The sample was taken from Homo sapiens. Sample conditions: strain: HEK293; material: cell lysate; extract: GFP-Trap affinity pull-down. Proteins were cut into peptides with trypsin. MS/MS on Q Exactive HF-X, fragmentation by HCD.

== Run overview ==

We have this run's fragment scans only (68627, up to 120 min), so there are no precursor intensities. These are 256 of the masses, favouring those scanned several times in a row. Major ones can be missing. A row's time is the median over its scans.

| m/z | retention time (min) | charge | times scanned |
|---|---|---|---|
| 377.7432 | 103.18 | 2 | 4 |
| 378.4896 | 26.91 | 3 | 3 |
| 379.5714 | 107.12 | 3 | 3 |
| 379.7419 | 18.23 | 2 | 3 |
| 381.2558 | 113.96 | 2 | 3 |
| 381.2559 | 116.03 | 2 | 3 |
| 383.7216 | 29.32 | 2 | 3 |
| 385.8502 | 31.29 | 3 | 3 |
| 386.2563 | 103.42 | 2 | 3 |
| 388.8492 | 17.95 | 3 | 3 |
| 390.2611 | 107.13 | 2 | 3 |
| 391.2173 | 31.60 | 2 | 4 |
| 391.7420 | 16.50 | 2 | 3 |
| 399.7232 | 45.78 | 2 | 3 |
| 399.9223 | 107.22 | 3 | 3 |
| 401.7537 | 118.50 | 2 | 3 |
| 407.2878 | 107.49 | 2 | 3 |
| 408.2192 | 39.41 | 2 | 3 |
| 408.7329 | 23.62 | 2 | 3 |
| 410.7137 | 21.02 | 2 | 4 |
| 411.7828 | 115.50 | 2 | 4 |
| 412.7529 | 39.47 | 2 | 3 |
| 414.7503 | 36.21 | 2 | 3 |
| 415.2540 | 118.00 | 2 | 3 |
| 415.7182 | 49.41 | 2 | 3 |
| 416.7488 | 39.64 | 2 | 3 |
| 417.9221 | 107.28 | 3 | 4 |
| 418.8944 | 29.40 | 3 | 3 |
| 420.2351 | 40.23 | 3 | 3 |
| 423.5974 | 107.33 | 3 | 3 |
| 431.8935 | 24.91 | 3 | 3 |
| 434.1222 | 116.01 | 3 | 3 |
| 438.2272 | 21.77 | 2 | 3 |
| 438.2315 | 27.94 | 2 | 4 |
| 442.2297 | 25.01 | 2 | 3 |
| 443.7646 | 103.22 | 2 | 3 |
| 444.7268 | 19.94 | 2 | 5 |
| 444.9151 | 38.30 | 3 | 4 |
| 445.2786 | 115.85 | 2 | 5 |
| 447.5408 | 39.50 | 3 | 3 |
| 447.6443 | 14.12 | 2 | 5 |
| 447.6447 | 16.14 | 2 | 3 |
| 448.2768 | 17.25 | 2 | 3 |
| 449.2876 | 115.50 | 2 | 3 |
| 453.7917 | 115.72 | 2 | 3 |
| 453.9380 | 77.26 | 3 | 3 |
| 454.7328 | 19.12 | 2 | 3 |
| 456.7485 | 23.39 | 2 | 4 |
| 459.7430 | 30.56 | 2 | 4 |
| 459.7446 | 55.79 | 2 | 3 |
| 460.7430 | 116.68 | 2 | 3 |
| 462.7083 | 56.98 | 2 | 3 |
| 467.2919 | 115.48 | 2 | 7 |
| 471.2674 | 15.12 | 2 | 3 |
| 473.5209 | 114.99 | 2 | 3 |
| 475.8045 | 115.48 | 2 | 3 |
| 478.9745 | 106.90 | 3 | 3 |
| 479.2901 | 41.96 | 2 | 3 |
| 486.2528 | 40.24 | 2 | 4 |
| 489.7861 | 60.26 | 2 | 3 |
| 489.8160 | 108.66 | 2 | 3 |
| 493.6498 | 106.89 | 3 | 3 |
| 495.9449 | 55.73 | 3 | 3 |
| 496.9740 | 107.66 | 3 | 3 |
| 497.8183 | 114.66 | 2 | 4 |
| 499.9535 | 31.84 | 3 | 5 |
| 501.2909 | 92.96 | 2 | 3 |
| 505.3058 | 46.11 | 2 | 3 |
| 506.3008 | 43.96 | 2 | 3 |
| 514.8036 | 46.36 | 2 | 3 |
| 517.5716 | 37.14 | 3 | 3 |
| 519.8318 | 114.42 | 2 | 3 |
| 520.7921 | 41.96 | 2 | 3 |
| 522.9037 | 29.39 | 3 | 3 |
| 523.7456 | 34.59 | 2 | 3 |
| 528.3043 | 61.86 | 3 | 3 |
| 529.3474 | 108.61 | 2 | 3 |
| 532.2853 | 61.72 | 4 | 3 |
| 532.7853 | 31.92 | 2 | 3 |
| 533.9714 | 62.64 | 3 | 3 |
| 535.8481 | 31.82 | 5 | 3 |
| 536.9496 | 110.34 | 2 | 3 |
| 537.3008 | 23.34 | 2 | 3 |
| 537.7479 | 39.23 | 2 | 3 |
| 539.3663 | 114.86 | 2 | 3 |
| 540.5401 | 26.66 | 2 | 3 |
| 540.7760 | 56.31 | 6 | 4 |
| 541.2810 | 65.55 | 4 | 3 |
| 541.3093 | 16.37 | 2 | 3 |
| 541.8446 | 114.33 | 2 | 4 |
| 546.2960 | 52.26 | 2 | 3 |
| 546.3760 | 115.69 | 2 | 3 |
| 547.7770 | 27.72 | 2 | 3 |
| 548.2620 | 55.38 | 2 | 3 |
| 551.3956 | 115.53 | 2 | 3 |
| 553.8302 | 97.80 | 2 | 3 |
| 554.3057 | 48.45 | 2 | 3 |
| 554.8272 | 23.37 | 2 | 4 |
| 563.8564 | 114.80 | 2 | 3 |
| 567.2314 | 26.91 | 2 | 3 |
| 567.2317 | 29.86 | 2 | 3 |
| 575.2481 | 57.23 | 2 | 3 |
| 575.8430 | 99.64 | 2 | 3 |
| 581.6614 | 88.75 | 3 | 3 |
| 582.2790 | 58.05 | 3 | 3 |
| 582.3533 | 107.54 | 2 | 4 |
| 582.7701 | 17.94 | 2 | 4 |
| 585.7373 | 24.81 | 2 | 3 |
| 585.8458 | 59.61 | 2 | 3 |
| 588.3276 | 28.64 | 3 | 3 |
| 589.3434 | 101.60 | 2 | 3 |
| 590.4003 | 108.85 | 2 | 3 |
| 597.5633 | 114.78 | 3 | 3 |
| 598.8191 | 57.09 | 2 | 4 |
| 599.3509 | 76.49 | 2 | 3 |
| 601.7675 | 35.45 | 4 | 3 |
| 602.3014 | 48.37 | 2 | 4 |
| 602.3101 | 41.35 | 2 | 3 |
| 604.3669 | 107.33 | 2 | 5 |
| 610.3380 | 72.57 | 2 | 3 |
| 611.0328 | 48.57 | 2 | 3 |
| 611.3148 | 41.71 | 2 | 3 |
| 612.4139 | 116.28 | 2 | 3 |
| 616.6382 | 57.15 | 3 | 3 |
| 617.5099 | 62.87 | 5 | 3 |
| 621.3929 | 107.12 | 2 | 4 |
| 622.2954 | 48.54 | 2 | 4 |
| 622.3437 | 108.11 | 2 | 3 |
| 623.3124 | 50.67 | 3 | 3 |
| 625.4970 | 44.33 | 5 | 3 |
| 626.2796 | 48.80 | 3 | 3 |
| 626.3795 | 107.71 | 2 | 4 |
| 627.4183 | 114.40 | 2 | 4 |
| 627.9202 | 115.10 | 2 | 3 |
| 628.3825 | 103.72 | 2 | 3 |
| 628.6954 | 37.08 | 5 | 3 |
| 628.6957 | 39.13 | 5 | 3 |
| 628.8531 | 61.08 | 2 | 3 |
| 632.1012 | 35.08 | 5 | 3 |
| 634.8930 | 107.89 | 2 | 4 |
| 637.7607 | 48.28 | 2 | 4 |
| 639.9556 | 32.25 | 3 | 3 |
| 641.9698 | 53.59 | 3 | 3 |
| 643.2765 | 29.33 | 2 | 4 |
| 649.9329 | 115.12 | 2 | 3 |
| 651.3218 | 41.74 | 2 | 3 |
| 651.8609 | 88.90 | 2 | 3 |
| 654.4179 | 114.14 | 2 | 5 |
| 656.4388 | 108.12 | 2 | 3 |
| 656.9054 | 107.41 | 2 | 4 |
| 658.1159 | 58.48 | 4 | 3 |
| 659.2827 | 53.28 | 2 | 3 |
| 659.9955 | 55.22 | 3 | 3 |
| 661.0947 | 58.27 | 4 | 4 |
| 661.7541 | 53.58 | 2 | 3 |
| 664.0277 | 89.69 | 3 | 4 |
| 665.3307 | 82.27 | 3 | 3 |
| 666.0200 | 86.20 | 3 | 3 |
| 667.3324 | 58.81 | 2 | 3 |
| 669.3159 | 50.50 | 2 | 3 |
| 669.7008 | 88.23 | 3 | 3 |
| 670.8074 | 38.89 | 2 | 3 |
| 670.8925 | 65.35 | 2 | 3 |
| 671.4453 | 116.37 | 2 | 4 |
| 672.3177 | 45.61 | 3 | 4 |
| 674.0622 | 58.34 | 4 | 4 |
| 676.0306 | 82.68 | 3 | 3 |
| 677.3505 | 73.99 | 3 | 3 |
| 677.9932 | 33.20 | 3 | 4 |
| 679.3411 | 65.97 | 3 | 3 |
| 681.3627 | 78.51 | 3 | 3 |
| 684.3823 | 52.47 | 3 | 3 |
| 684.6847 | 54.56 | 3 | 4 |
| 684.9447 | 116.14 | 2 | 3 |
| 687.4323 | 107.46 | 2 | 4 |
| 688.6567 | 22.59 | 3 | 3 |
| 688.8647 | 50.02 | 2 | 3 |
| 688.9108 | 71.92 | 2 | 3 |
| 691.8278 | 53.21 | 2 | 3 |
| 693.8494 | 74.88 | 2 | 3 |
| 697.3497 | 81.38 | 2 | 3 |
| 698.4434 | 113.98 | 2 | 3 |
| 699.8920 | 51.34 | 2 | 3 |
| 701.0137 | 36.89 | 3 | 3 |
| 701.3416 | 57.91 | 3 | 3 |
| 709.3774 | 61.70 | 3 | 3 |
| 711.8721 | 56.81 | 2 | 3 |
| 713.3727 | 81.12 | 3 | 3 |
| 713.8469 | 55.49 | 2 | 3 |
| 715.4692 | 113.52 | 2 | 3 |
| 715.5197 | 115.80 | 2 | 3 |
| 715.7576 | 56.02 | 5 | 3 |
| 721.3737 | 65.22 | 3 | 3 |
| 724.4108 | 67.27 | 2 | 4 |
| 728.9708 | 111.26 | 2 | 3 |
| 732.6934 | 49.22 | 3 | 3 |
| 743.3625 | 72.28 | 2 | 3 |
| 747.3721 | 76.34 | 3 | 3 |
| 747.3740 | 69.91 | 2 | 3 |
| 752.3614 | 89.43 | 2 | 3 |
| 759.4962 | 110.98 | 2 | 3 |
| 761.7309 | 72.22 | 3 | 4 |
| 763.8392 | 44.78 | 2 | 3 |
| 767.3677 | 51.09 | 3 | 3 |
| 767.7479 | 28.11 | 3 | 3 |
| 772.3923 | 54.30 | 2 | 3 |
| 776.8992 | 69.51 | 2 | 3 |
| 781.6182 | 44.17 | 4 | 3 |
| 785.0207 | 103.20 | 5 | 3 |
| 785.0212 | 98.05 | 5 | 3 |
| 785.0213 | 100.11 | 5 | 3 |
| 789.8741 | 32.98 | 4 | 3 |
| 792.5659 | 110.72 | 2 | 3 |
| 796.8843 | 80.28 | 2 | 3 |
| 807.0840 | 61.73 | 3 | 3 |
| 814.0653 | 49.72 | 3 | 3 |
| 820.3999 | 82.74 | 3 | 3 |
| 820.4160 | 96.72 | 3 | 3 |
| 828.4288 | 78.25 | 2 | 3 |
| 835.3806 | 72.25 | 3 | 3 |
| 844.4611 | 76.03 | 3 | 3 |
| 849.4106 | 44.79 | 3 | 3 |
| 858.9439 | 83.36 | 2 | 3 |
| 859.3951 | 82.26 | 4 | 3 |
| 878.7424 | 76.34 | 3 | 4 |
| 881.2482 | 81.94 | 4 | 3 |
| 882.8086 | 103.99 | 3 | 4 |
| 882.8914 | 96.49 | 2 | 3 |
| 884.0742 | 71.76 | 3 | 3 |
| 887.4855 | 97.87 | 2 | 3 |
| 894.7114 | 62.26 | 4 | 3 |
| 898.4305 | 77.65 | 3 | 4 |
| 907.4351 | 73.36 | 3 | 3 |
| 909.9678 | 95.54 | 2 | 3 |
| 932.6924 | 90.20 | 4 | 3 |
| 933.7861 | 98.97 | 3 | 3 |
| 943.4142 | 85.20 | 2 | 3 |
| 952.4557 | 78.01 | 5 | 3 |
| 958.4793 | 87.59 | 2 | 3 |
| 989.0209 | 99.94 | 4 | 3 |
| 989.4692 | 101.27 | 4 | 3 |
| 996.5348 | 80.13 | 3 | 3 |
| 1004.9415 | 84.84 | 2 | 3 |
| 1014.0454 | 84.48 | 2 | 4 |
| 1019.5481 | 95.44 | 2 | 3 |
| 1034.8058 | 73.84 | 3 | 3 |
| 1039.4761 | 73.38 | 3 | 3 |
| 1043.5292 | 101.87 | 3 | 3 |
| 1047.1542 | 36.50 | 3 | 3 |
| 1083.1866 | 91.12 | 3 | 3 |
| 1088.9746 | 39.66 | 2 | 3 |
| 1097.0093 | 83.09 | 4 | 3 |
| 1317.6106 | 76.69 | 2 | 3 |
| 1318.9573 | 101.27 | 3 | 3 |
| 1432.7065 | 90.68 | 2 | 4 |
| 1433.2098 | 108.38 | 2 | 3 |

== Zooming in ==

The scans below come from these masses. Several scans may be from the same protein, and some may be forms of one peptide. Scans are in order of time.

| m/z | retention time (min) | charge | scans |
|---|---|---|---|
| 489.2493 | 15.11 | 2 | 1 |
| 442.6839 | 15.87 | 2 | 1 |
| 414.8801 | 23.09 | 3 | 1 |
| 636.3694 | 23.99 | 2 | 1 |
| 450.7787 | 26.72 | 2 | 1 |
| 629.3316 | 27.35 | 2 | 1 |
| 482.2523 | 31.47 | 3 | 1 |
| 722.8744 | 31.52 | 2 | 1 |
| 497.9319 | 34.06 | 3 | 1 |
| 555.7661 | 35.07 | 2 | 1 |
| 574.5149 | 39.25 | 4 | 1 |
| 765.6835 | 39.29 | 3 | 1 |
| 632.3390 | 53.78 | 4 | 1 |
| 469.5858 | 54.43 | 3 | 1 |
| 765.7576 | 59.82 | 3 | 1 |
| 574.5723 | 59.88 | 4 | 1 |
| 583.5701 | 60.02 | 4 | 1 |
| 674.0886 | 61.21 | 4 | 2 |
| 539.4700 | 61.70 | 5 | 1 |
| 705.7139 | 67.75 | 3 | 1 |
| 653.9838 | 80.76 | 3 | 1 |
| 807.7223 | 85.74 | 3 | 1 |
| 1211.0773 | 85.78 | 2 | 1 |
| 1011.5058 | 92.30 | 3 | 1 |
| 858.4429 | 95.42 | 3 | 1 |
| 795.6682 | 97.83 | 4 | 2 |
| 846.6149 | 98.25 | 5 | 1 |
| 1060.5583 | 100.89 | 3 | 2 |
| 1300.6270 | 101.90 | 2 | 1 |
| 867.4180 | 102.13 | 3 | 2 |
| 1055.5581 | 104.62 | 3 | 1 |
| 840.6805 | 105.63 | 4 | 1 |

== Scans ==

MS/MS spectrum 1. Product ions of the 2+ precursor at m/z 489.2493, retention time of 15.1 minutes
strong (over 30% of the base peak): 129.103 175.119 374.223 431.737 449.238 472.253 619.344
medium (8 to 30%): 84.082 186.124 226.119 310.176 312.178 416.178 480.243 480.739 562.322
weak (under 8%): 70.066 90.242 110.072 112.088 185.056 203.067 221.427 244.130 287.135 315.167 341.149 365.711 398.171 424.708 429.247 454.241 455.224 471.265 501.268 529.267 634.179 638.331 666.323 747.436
Proposed peptide: DDKGIHHR (confidence 0.99)
Fragment ions: y1 at 175.119; y5 at 619.344; y6^2+ at 374.223; y3 at 449.238; y7^2+ at 431.737; y2 at 312.178; immonium K-NH3 at 84.082; parent-NH3^2+ at 480.739; parent-H2O^2+ at 480.243; y4 at 562.322; b4 at 416.178; int. KG at 186.124; y5^2+ at 310.176; immonium H at 110.072; y6-NH3^2+ at 365.711; immonium R-NH3 at 112.088; b6 at 666.323; b4-H2O at 398.171; a5 at 501.268; int. DK at 244.130; b5 at 529.267; a2 at 203.067; b3-H2O at 341.149; a6 at 638.331; y6 at 747.436

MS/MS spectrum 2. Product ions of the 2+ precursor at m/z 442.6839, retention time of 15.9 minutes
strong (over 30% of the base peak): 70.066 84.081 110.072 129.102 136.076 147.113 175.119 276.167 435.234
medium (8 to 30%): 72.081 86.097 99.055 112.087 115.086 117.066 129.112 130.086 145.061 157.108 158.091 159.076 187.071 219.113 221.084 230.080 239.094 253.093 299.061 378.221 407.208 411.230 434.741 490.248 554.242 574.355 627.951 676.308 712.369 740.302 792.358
Proposed peptide: GSGEM(ox)MTR (confidence 0.98)
Fragment ions: y1 at 175.119; y2 at 276.167; b2 at 145.061; a2 at 117.066; immonium R-NH3 at 112.087; y4 at 554.242; y3 at 407.208; y6-CH4SO at 676.308; y1-H2O at 157.108; y1-NH3 at 158.091; immonium R at 129.112; y6 at 740.302

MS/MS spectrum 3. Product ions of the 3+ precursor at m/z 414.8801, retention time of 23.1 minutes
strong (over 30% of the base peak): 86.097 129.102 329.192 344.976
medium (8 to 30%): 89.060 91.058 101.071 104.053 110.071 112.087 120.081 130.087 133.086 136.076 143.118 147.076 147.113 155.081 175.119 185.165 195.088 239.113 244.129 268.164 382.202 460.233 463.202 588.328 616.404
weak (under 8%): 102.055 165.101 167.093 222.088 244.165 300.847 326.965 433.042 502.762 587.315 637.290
Proposed peptide: THTDSIKMPGR (confidence 0.99)
Fragment ions: immonium L/I at 86.097; y3 at 329.192; y1 at 175.119; immonium H at 110.071; y4 at 460.233; b2 at 239.113; immonium M at 104.053; y5 at 588.328; immonium R-NH3 at 112.087; y3^2+ at 165.101; y9^2+ at 502.762; b6-H2O at 637.290

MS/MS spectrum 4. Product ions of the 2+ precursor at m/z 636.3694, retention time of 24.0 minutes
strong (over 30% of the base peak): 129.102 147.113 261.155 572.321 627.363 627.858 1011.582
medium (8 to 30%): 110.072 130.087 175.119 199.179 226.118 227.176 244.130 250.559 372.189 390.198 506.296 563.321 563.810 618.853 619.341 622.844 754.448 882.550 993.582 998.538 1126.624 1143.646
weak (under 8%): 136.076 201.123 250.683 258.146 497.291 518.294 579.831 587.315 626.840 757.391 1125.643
Proposed peptide: ILERLEKENK (confidence 0.99)
Fragment ions: y1-H2O at 129.102; parent-NH3^2+ at 627.858; parent-H2O^2+ at 627.363; y2 at 261.155; y1 at 147.113; b8 at 1011.582; a2 at 199.179; b7 at 882.550; b6 at 754.448; b9^2+ at 563.321; b2 at 227.176; b8^2+ at 506.296; y2-NH3 at 244.130; y1-NH3 at 130.087; y3 at 390.198; b8-H2O at 993.582; y3-H2O at 372.189; y9^2+ at 579.831; b8-H2O^2+ at 497.291; b9 at 1125.643; y4 at 518.294; int. EK at 258.146

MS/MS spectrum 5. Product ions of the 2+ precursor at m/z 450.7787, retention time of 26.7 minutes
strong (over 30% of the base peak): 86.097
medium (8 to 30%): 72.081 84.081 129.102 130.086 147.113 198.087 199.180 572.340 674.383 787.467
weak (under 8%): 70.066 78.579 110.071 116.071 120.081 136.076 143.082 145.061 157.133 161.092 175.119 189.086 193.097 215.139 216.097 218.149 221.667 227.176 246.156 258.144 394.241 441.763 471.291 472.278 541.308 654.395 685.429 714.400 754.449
Against scan 4, the neutral mass is about 371.18 Da lighter. Shared peaks include scan 4's b2, b6 and y1. Shifted by that mass, divided by the ion's charge: that scan's y9^2+ to 394.241 (y6^2+ here).
Proposed peptide: ILERLEK (confidence 0.75)
Fragment ions: immonium L/I at 86.097; y1 at 147.113; y1-H2O at 129.102; a2 at 199.180; y5 at 674.383; y1-NH3 at 130.086; immonium K-NH3 at 84.081; y6 at 787.467; b6 at 754.449; b2 at 227.176; y6^2+ at 394.241; y2-H2O at 258.144
Probably mixed in: GSAITGPVAK (2+, m/z 450.76): b2 at 145.061; b3 at 216.097; y2 at 218.149; y5 at 471.291; y6 at 572.340; y7 at 685.429

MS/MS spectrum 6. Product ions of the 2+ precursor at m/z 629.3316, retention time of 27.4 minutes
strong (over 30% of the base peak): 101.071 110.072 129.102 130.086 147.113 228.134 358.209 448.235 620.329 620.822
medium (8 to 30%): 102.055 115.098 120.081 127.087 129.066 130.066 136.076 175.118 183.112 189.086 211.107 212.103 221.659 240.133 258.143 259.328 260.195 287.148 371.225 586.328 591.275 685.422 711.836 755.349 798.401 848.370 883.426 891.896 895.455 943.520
Proposed peptide: QWTDKQLPNK (confidence 0.90)
Fragment ions: y1-H2O at 129.102; y1 at 147.113; parent-NH3^2+ at 620.822; parent-H2O^2+ at 620.329; y1-NH3 at 130.086; y3 at 358.209; a1 at 101.071; a2 at 287.148; b7-NH3 at 883.426; y8 at 943.520

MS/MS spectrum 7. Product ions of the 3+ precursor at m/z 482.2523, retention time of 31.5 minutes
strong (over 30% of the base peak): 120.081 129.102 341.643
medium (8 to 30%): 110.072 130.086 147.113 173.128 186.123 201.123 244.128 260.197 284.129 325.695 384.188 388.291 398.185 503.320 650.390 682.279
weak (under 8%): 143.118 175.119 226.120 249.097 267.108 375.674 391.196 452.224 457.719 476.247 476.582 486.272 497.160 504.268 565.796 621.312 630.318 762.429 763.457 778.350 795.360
Proposed peptide: GKEHDDIFDKLK (confidence 0.99)
Fragment ions: y1-H2O at 129.102; immonium F at 120.081; b6^2+ at 341.643; y5 at 650.390; b6 at 682.279; y1 at 147.113; y4 at 503.320; y1-NH3 at 130.086; immonium H at 110.072; b5^2+ at 284.129; y2 at 260.197; y3 at 388.291; int. DK at 244.128; y5^2+ at 325.695; b7^2+ at 398.185; b2 at 186.123; b7 at 795.360; y10-H2O^2+ at 621.312; int. EH at 267.108; b4 at 452.224; y10^2+ at 630.318; int. EH-H2O at 249.097; int. FDK at 391.196; int. EHDD at 497.160; parent-NH3^3+ at 476.582; parent-H2O^3+ at 476.247; y9^2+ at 565.796

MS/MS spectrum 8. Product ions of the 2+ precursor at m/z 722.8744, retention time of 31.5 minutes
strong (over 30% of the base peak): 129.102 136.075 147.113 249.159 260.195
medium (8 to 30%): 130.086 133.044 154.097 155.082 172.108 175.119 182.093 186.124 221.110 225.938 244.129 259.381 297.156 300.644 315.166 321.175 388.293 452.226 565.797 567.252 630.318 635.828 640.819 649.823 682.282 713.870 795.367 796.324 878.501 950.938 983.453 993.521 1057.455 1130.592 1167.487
Same neutral mass as scan 7, at another charge and at about the same time. The peaks in common include that scan's b4, b6, b7, y1, y2, y3, y9^2+ and y10^2+.
Proposed peptide: GKEHDDIFDKLK (confidence 0.99)
Fragment ions: y1-H2O at 129.102; y1 at 147.113; y2 at 260.195; b2 at 186.124; b9 at 1057.455; b11^2+ at 649.823; y9^2+ at 565.797; parent-H2O^2+ at 713.870; y3 at 388.293; y1-NH3 at 130.086; y9 at 1130.592; y10^2+ at 630.318; y8 at 993.521; b5 at 567.252; b3 at 315.166; b7 at 795.367; int. DK at 244.129; b11-H2O^2+ at 640.819; y7 at 878.501; b4 at 452.226; b3-H2O at 297.156; b6 at 682.282

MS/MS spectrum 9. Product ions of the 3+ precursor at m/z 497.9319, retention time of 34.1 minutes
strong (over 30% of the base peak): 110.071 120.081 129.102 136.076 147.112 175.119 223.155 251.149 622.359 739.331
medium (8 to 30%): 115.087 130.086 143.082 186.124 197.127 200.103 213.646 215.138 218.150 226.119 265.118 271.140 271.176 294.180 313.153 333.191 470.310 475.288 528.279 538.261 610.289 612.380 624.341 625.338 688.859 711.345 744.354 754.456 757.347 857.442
Proposed peptide: ELDRNELFEKAK (confidence 0.99)
Fragment ions: y1-H2O at 129.102; immonium F at 120.081; y1 at 147.112; y5 at 622.359; b6-H2O at 739.331; y1-NH3 at 130.086; b5-H2O at 610.289; a2 at 215.138; y10^2+ at 625.338; b6 at 757.347; y4 at 475.288; y2 at 218.150
Probably mixed in: HLTDAYFK (2+, m/z 497.75): b2 at 251.149; y2 at 294.180; y4 at 528.279; b5 at 538.261; y6 at 744.354; y7 at 857.442

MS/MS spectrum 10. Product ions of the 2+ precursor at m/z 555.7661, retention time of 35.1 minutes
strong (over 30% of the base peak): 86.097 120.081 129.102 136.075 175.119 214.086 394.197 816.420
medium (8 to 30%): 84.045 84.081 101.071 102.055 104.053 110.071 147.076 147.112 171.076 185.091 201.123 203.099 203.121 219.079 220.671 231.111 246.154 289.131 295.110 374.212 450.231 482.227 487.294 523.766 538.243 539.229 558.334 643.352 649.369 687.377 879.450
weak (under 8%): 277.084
Proposed peptide: FM(ox)EEALQAR (confidence 0.99)
Fragment ions: immonium F at 120.081; immonium L/I at 86.097; y7 at 816.420; y1 at 175.119; y5 at 558.334; y6 at 687.377; b2 at 295.110; parent-CH4SO^2+ at 523.766; b2-CH4SO at 231.111; immonium M at 104.053; y4 at 487.294; y3 at 374.212; immonium E at 102.055; y2 at 246.154; immonium E-H2O at 84.045; immonium Q at 101.071; y8-CH4SO^2+ at 450.231; y8^2+ at 482.227; int. M(ox)E at 277.084

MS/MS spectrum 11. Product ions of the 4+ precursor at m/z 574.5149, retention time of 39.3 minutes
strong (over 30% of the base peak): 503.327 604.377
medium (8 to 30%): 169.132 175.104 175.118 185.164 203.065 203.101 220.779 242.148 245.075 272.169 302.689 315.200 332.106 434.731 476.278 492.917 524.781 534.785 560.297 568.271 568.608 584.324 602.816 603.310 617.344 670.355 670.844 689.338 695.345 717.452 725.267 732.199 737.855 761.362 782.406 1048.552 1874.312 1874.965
Proposed peptide: C(cys)NEEHPAYLASDEITTVRK (confidence 0.35)
Fragment ions: y5 at 604.377; y4 at 503.327; y10^2+ at 560.297; y6 at 717.452; y5^2+ at 302.689; y9^2+ at 524.781; y14^2+ at 782.406; b5 at 732.199; int. PAYLAS at 603.310; int. SDE at 332.106; y9 at 1048.552; b12^2+ at 725.267

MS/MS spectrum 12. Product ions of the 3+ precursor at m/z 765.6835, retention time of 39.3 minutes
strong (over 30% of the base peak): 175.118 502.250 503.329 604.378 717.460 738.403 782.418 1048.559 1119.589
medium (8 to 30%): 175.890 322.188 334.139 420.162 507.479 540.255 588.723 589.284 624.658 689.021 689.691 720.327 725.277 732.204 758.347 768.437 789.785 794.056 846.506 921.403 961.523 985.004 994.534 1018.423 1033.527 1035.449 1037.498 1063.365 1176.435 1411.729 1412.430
Proposed peptide: C(cys)NEEHPAYLASDEITTVRK (confidence 0.85)
Fragment ions: y5 at 604.378; y9 at 1048.559; y14^2+ at 782.418; y6 at 717.460; y4 at 503.329; y10 at 1119.589; b5 at 732.204; b8 at 1063.365; b9 at 1176.435; b9^2+ at 588.723; y8 at 961.523; y7 at 846.506; b12^2+ at 725.277; b13^2+ at 789.785

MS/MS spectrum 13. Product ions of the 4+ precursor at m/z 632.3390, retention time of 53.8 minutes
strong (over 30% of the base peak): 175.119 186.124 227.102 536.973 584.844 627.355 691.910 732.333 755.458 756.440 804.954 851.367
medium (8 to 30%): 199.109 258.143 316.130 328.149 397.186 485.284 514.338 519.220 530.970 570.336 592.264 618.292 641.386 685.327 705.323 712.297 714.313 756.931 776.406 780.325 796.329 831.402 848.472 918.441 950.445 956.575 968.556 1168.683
Proposed peptide: NVKEGCTVSPETISLNVKGPGLQR (confidence 0.99)
Fragment ions: y15^2+ at 804.954; y15^3+ at 536.973; y6 at 627.355; y13^2+ at 691.910; y14^2+ at 756.440; b7 at 732.333; a2 at 186.124; y7 at 755.458; int. PE at 227.102; y1 at 175.119; y11^2+ at 584.844; y16^2+ at 848.472; y12^2+ at 641.386; int. PE-CO at 199.109; y9 at 968.556; int. PET at 328.149; y11 at 1168.683; b8 at 831.402; y5 at 570.336; int. KE at 258.143; b9 at 918.441

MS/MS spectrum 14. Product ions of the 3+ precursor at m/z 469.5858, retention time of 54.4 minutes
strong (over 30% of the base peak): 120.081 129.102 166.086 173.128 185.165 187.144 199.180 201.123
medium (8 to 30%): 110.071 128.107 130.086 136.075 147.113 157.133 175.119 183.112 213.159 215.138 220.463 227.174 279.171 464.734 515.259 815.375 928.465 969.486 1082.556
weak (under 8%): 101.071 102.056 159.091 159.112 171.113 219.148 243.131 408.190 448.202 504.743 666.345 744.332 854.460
Proposed peptide: VTLSEGPHHVALF (confidence 0.60)
Fragment ions: immonium F at 120.081; y1 at 166.086; a2 at 173.128; b2 at 201.123; immonium H at 110.071; y2 at 279.171; b2-H2O at 183.112; immonium E at 102.056; b7-H2O at 666.345

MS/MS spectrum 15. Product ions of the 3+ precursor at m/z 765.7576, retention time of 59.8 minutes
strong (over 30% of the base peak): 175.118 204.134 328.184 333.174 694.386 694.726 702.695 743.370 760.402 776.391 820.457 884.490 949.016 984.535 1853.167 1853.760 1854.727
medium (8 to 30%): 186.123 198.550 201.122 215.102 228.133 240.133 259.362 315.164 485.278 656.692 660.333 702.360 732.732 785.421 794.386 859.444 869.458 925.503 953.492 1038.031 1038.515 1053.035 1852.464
Proposed peptide: VDLAEKNVASPSRIQQIIEGK (confidence 0.90)
Fragment ions: y2 at 204.134; y19^3+ M+1 at 694.726; y15^2+ at 820.457; y16^2+ at 884.490; y19^3+ at 694.386; y17^2+ at 949.016; y18^2+ at 984.535; y3 at 333.174; b3 at 328.184; y20^3+ at 732.732; y3-H2O at 315.164; y18^3+ at 656.692; b17^2+ at 925.503; int. SRIQ at 485.278; y2-H2O at 186.123; b19-NH3^2+ at 1038.031; b8 at 869.458; b2 at 215.102

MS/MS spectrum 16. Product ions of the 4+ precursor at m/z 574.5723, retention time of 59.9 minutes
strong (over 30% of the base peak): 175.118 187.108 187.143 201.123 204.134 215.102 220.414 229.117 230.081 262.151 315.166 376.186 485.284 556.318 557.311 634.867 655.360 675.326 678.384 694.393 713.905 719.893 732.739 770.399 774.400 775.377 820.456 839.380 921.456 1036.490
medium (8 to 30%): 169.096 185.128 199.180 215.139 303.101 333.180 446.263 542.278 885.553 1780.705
Same neutral mass as scan 15, at another charge and at about the same time. The peaks in common include scan 15's b2, y2, y3, y15^2+, y19^3+ and y20^3+.
Proposed peptide: VDLAEKNVASPSRIQQIIEGK (confidence 0.99)
Fragment ions: y2 at 204.134; y12^2+ at 678.384; y11^2+ at 634.867; b2 at 215.102; y13^2+ at 713.905; y20^3+ at 732.739; y19^3+ at 694.393; y15^2+ at 820.456; a2 at 187.108; int. SRIQ at 485.284; b7 at 770.399; y3-H2O at 315.166; y3 at 333.180; y4 at 446.263
Probably mixed in: IDFVGELNDK (2+, m/z 575.29): b2 at 229.117; b3 at 376.186; y6 at 675.326; b7 at 774.400; y9 at 1036.490

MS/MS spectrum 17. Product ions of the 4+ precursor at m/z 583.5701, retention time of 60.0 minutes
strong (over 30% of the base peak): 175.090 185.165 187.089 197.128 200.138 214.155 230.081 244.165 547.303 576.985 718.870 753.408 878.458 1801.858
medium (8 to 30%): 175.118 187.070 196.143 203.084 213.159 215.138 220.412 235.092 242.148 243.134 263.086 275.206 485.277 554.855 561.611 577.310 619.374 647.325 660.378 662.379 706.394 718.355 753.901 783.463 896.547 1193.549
Proposed peptide: MMANGILKVPAINVNDSVTKSK at M+1 (confidence 0.50)
Fragment ions: y8 at 878.458; a2 at 235.092; b2 at 263.086

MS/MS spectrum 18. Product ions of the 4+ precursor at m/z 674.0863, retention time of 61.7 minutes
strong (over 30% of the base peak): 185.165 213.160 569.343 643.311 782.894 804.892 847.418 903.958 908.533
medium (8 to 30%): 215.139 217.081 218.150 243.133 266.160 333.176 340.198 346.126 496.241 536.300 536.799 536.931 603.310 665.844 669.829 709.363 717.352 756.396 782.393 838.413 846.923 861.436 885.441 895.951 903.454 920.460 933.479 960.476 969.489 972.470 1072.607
Proposed peptide: INGKDSIEKEHVEEISELFYDAK (confidence 0.90)
Fragment ions: y5 at 643.311; b14^2+ at 804.892; y6 at 756.396; y2 at 218.150; y4 at 496.241; y8 at 972.470; b15^2+ at 861.436; y3 at 333.176; y7 at 885.441; b16-H2O^2+ at 895.951; b17^2+ at 969.489; parent-NH3^4+ at 669.829; b17-H2O^2+ at 960.476; b14^3+ at 536.931

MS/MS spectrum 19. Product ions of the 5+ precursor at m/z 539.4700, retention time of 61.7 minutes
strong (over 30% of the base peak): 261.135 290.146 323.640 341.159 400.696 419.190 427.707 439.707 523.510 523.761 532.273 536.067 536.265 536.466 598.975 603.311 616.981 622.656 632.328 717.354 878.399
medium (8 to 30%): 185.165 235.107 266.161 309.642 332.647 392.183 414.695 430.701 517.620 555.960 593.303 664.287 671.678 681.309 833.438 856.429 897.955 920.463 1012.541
Proposed peptide: HKWNDFAEDSLRVIQHNALEDR (confidence 0.99)
Fragment ions: y16^3+ at 622.656; y5 at 603.311; y6 at 717.354; y4 at 532.273; parent-NH3^5+ M+1 at 536.265; parent-NH3^5+ at 536.067; y3 at 419.190; b5^2+ at 341.159; parent-NH3^5+ M+2 at 536.466; y2 at 290.146; y15^3+ at 598.975; y7^2+ at 427.707; b5-NH3 at 664.287; b5-NH3^2+ at 332.647; y13^3+ at 517.620; b15^2+ at 920.463; b5 at 681.309; y17^3+ at 671.678; b14^2+ at 856.429; b2 at 266.161; y14^2+ at 833.438; b6^2+ at 414.695; y14^3+ at 555.960; y15^2+ at 897.955

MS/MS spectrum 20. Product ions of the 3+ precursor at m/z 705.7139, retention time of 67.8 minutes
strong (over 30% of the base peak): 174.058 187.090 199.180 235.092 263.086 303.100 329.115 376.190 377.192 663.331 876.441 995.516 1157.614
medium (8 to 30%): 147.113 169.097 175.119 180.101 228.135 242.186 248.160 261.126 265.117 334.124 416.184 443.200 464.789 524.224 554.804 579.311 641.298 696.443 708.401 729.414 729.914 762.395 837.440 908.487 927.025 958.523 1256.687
Proposed peptide: MMANGILKVPAINVNDSVTK (confidence 0.90)
Fragment ions: y11 at 1157.614; a2 at 235.092; b2 at 263.086; y8 at 876.441; y6 at 663.331; y18^2+ at 927.025; y11^2+ at 579.311; y7 at 762.395; b3 at 334.124; y2 at 248.160; b9 at 958.523; y1 at 147.113; b11-H2O^2+ at 554.804; y12 at 1256.687

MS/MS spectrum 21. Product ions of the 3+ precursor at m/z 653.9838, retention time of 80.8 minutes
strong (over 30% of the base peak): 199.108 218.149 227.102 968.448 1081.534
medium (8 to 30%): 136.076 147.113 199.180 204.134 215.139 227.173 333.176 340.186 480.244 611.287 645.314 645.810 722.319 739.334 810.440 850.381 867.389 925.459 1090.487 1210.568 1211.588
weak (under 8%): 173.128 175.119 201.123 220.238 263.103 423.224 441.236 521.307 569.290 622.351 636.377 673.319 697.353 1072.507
Proposed peptide: LLAEMDSQFDSTTGFLGK (confidence 0.90)
Fragment ions: y1 at 147.113; a2 at 199.180; y16^2+ at 867.389; y8 at 810.440; b2 at 227.173; y2 at 204.134; y9 at 925.459; y6 at 622.351; y5 at 521.307; b6 at 673.319

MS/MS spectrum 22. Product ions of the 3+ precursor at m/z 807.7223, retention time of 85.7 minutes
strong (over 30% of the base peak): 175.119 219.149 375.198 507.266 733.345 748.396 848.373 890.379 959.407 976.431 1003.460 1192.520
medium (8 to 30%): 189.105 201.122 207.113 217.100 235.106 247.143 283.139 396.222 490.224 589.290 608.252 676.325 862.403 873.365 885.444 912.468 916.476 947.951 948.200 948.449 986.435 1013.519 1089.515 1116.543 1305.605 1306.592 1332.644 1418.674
Proposed peptide: AYMQNPNAIILCIQDGSVDAER (confidence 0.99)
Fragment ions: y8 at 848.373; y7 at 733.345; y9 at 976.431; y3 at 375.198; y11 at 1192.520; y1 at 175.119; b8 at 890.379; b9 at 1003.460; y9-NH3 at 959.407; y4 at 490.224; b2 at 235.106; y12 at 1305.605; a2 at 207.113; int. PNAI at 396.222; y10 at 1089.515; b10 at 1116.543; y6 at 676.325; y5 at 589.290; b2-H2O at 217.100; b9-NH3 at 986.435; b12 at 1332.644; b5 at 608.252; int. PNA at 283.139

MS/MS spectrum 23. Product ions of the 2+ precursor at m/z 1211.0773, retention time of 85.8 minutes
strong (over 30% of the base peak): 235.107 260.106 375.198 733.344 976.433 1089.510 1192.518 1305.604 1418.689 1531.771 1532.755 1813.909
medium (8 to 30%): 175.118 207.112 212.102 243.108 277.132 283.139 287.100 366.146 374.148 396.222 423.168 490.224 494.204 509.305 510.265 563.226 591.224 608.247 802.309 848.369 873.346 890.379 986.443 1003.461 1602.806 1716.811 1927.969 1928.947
Same neutral mass as scan 22, at another charge and at about the same time. Shared peaks include scan 22's y3, y4, y7, y8, y9, y10, y11 and y12.
Proposed peptide: AYMQNPNAIILCIQDGSVDAER (confidence 0.99)
Fragment ions: y17 at 1813.909; y13 at 1418.689; y12 at 1305.604; y7 at 733.344; y11 at 1192.518; y14 at 1531.771; b2 at 235.107; int. MQ at 260.106; y3 at 375.198; y9 at 976.433; y10 at 1089.510; b5 at 608.247; int. MQN at 374.148; b8-NH3 at 873.346; b5-NH3 at 591.224; y8 at 848.369; int. QN at 243.108; y1 at 175.118; y15 at 1602.806; a2 at 207.112; int. PNAI at 396.222; int. PNA at 283.139; int. PNAII at 509.305; b8 at 890.379; y4 at 490.224; int. NP at 212.102; b3 at 366.146; b9 at 1003.461; b9-NH3 at 986.443; int. YMQ at 423.168; b7-NH3 at 802.309; b4 at 494.204

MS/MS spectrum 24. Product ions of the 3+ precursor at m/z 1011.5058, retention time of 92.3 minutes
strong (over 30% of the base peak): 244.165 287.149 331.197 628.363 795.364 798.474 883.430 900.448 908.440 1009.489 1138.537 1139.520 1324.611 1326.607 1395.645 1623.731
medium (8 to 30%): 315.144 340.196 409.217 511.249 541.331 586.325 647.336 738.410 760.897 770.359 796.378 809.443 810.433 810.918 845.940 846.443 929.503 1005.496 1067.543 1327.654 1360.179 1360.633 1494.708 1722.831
Proposed peptide: QWTDKQLPNKAVEVAWETLQEEFSR (confidence 0.90)
Fragment ions: y10 at 1324.611; y8 at 1009.489; y11 at 1395.645; y9 at 1138.537; b7-NH3 at 883.430; y6 at 795.364; y7 at 908.440; a2 at 287.149; b7 at 900.448; y12 at 1494.708; b15-NH3^2+ at 846.443; b13-H2O^2+ at 760.897; b14-NH3^2+ at 810.918; b14-H2O^2+ at 810.433; int. PNK at 340.196; y3 at 409.217; parent-H2O^3+ at 1005.496; b15-H2O^2+ at 845.940; b11-NH3^2+ at 647.336; y14 at 1722.831; b2 at 315.144

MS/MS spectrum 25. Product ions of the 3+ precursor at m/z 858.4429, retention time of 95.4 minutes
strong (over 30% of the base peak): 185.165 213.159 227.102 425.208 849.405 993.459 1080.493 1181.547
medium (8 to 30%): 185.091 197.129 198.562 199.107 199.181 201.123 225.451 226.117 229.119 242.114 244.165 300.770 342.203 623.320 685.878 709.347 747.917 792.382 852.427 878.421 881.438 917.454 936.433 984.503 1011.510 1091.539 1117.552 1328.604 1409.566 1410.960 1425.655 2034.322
Proposed peptide: IVESLSLLKDFFTSGSPEETAFR (confidence 0.90)
Fragment ions: y7 at 849.405; a2 at 185.165; b2 at 213.159; y9 at 993.459; y7^2+ at 425.208; y11 at 1181.547; y10 at 1080.493; int. PE at 227.102; int. PE-CO at 199.107; int. SL at 201.123; y8 at 936.433; b21-H2O^2+ at 1117.552; int. SP at 185.091; int. GSP at 242.114; b3 at 342.203; y5 at 623.320; parent-H2O^3+ at 852.427; y12 at 1328.604; int. VE at 229.119

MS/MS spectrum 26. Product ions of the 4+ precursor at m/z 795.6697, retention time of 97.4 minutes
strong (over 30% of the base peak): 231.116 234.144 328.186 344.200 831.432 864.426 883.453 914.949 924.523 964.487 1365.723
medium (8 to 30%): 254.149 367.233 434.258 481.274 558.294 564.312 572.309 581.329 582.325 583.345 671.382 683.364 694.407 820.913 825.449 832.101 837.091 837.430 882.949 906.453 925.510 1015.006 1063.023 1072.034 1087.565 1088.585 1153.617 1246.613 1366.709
Proposed peptide: MVLVDLPGVINTVTSGM(ox)APDTKETIFSISK (confidence 0.99)
Fragment ions: y17^2+ at 914.949; b2 at 231.116; b3 at 344.200; int. LVD at 328.186; y16^2+ at 864.426; y18^2+ at 964.487; y12 at 1365.723; y17-CH4SO^2+ M+1 at 883.453; y2 at 234.144; b9 at 924.523; b6 at 671.382; y24^3+ M+1 at 837.430; y15^2+ at 820.913; b8 at 825.449; y12^2+ at 683.364; y20^2+ at 1072.034; int. PGV at 254.149; y17-CH4SO^2+ at 882.949; y5 at 581.329; y19^2+ at 1015.006; b5 at 558.294; int. PGVINT at 582.325; int. LPGV at 367.233; int. PGVIN at 481.274; y24-NH3^2+ at 1246.613; y24^3+ at 837.091; y20-H2O^2+ at 1063.023; y6 at 694.407; y4 at 434.258

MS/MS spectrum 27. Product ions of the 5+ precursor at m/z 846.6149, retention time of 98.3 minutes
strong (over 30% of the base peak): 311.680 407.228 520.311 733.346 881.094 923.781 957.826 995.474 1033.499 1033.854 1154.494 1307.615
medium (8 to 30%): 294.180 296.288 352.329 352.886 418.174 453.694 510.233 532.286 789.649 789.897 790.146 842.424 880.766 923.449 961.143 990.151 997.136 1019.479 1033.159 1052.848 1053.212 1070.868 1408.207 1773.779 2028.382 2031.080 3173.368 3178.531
Proposed peptide: AYM(ox)QNPNAIILCIQDGSVDAERSIVTDLVSQMDPHGRR (confidence 0.60)
Fragment ions: y28^3+ M+1 at 1033.499; y25^3+ M+1 at 923.781; y5^2+ at 311.680; y27^3+ at 995.474; y24^3+ M+1 at 881.094; y29^3+ at 1070.868; y28^3+ at 1033.159; y25^3+ at 923.449; b9 at 1019.479; y23^3+ at 842.424; y26^3+ at 961.143; y24^3+ at 880.766

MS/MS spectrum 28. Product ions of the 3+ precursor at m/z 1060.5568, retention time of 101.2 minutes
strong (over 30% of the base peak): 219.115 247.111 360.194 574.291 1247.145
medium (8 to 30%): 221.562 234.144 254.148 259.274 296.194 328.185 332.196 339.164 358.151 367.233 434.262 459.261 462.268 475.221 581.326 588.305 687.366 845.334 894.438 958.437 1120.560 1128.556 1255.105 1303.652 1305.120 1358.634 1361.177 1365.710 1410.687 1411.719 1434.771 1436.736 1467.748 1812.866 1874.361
The same neutral mass as scan 26, in a different charge state, but 4 min later. A modification may sit on another residue here, which would move the fragments between the two sites. Recurring here: that scan's y2, y4, y5 and y12.
Proposed peptide: M(ox)VLVDLPGVINTVTSGMAPDTKETIFSISK (confidence 0.90)
Fragment ions: b3 at 360.194; b2 at 247.111; a2 at 219.115; y24^2+ at 1247.145; b5 at 574.291; y12 at 1365.710; y26^2+ at 1361.177; y2 at 234.144; y17 at 1812.866; int. LVD at 328.185; y13 at 1436.736; b4 at 459.261; y5 at 581.326; b3-CH4SO at 296.194; b6 at 687.366; y4 at 434.262; y21^2+ at 1120.560; int. PGV at 254.148; a3 at 332.196; int. LPGV at 367.233; b22^2+ at 1128.556

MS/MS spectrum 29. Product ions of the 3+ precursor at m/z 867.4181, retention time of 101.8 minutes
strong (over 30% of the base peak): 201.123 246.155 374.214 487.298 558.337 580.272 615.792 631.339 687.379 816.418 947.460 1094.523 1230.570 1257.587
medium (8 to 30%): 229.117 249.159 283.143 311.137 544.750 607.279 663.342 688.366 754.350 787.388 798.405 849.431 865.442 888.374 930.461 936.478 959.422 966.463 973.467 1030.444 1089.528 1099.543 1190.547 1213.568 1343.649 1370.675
Compared with scan 10, the neutral mass is about 1489.71 Da heavier. Recurring here: scan 10's y2, y3, y4, y5, y6 and y7.
Proposed peptide: SISDKQQWDAAIYFMEEALQAR (confidence 0.99)
Fragment ions: y8 at 947.460; y9 at 1094.523; y7 at 816.418; y10 at 1257.587; y6 at 687.379; b11 at 1230.570; y3 at 374.214; y4 at 487.298; y2 at 246.155; y5 at 558.337; b11^2+ at 615.792; b2 at 201.123; b10^2+ at 580.272; b12 at 1343.649; int. YF at 311.137; int. YF-CO at 283.143; y18^2+ at 1099.543; b7 at 787.388; b9^2+ at 544.750; y11 at 1370.675; b8 at 973.467; b11-NH3^2+ at 607.279; b21^2+ at 1213.568; y7-H2O at 798.405

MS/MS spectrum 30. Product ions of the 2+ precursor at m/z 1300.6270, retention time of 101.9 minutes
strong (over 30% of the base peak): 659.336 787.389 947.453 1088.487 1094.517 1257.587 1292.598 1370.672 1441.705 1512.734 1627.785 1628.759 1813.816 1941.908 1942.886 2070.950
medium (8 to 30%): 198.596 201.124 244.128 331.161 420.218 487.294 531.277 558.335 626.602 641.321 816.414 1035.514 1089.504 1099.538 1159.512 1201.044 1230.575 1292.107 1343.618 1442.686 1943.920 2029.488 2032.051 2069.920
The same neutral mass as scan 29, in a different charge state and at about the same time. Shared peaks include scan 29's y4, y5, y7, y8, y9, y10, y11 and y18^2+.
Proposed peptide: SISDKQQWDAAIYFMEEALQAR (confidence 0.99)
Fragment ions: y10 at 1257.587; y14 at 1627.785; b6 at 659.336; y11 at 1370.672; y13 at 1512.734; parent-NH3^2+ M+1 at 1292.598; y9 at 1094.517; b7 at 787.389; y16 at 1941.908; y8 at 947.453; b9 at 1088.487; y12 at 1441.705; parent-NH3^2+ at 1292.107; y18^2+ at 1099.538; y5 at 558.335; int. DK at 244.128; y7 at 816.414; y4 at 487.294; b6-H2O at 641.321; int. SDK at 331.161; b11 at 1230.575; b5 at 531.277; b2 at 201.124

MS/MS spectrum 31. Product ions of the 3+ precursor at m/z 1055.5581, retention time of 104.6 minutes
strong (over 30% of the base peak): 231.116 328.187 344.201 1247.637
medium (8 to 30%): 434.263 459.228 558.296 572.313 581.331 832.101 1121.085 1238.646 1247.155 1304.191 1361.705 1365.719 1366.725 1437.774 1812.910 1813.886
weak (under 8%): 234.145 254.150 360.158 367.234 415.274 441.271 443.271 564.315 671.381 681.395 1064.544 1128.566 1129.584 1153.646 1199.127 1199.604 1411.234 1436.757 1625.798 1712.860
Proposed peptide: MVLVDLPGVIN(deam)TVTSGMAPDTKETIFSISK (confidence 0.30)
Fragment ions: y24^2+ at 1247.637; b2 at 231.116; b3 at 344.201; int. LVD at 328.187; b5 at 558.296; y12 M+1 at 1366.725; y12 at 1365.719; y26^2+ at 1361.705; y25^2+ at 1304.191; y17 at 1812.910; y5 at 581.331; y24-H2O^2+ at 1238.646; b22^2+ at 1121.085; y4 at 434.263; y27^2+ at 1411.234; y13 at 1436.757; int. LPGV at 367.234; int. PGV at 254.150; b4 at 443.271; y2 at 234.145; b6 at 671.381; y10 at 1153.646; int. LVDL at 441.271; y20^2+ at 1064.544; y23^2+ at 1199.127; a4 at 415.274

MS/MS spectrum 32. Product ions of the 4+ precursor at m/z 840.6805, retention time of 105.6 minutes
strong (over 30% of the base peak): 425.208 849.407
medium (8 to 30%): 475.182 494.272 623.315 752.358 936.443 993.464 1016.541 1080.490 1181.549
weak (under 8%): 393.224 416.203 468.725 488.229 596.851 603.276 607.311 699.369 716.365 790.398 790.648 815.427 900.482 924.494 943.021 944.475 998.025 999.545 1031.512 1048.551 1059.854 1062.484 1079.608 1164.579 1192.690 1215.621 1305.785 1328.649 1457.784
Compared with scan 25, the neutral mass is about 786.39 Da heavier. The peaks in common include that scan's y5, y7, y7^2+, y8, y9, y10 and y11. Moved by the same mass: that scan's b2 to 999.545 (b9 here).
Proposed peptide: LAPDFDKIVESLSLLKDFFTSGSPEETAFR (confidence 0.90)
Fragment ions: y7 at 849.407; y7^2+ at 425.208; y5 at 623.315; y6 at 752.358; y9 at 993.464; y10 at 1080.490; y4 at 494.272; y8 at 936.443; y11 at 1181.549; int. PDFD at 475.182; b9 at 999.545; int. PDFDKI at 716.365; y8^2+ at 468.725; int. PDFDK at 603.276; y10-H2O at 1062.484; y7-H2O^2+ at 416.203; b8 at 900.482; y3 at 393.224; b13-H2O^2+ at 699.369; b17^2+ at 943.021; y9-H2O^2+ at 488.229; b11 at 1215.621

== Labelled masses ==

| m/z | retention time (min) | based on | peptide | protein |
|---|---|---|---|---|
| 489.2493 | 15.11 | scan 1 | DDKGIHHR | OPA1 |
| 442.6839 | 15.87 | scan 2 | GSGEM(ox)MTR | OPA1 |
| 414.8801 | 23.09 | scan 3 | THTDSIKMPGR | EIF4E2 |
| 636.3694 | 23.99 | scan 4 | ILERLEKENK | OPA1 |
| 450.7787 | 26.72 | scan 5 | ILERLEK (uncertain) | OPA1 (or a close relative), if the peptide is right |
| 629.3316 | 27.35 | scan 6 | QWTDKQLPNK | OPA1 |
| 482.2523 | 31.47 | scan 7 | GKEHDDIFDKLK | OPA1 |
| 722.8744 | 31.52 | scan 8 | GKEHDDIFDKLK | OPA1 |
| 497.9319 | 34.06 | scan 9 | ELDRNELFEKAK | OPA1 |
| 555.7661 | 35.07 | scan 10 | FM(ox)EEALQAR | OPA1 |
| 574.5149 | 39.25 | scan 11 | C(cys)NEEHPAYLASDEITTVRK (only a guess) | OPA1, if the peptide is right |
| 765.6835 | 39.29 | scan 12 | C(cys)NEEHPAYLASDEITTVRK | OPA1 |
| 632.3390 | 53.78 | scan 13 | NVKEGCTVSPETISLNVKGPGLQR | OPA1 |
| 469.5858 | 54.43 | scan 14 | VTLSEGPHHVALF (uncertain) | OPA1, if the peptide is right |
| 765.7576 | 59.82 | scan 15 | VDLAEKNVASPSRIQQIIEGK | OPA1 |
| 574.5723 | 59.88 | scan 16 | VDLAEKNVASPSRIQQIIEGK | OPA1 |
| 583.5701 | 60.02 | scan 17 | MMANGILKVPAINVNDSVTKSK at M+1 (only a guess) | AHCY, if the peptide is right |
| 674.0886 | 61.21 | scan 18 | INGKDSIEKEHVEEISELFYDAK | RUVBL1 |
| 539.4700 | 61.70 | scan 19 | HKWNDFAEDSLRVIQHNALEDR | OPA1 |
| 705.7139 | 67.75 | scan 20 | MMANGILKVPAINVNDSVTK | AHCY |
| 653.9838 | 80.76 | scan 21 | LLAEMDSQFDSTTGFLGK | BET1 |
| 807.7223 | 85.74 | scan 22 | AYMQNPNAIILCIQDGSVDAER | OPA1 |
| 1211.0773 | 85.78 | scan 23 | AYMQNPNAIILCIQDGSVDAER | OPA1 |
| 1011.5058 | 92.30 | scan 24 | QWTDKQLPNKAVEVAWETLQEEFSR | OPA1 |
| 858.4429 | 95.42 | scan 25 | IVESLSLLKDFFTSGSPEETAFR | OPA1 |
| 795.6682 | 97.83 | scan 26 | MVLVDLPGVINTVTSGM(ox)APDTKETIFSISK | OPA1 |
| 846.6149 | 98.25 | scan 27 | AYM(ox)QNPNAIILCIQDGSVDAERSIVTDLVSQMDPHGRR (uncertain) | OPA1, if the peptide is right |
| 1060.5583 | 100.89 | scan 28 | M(ox)VLVDLPGVINTVTSGMAPDTKETIFSISK | OPA1 |
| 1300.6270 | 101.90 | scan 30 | SISDKQQWDAAIYFMEEALQAR | OPA1 |
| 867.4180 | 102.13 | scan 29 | SISDKQQWDAAIYFMEEALQAR | OPA1 |
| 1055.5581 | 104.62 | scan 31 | MVLVDLPGVIN(deam)TVTSGMAPDTKETIFSISK (only a guess) | OPA1, if the peptide is right |
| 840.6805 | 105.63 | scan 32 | LAPDFDKIVESLSLLKDFFTSGSPEETAFR | OPA1 |

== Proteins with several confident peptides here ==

- Scans 1, 2, 4, 6, 7, 8, 9, 10, 12, 13, 15, 16, 19, 22, 23, 24, 25, 26, 28, 29, 30 and 32: 17 peptides of Dynamin-like GTPase OPA1, mitochondrial (OPA1, O60313). These scans cover residues 165-194, 232-241, 251-258, 317-324, 370-445, 469-489, 587-598, 659-683, 690-701, 712-755 and 801-819 of its 960 residues. Scans 5, 11, 14, 27 and 31 may belong here too.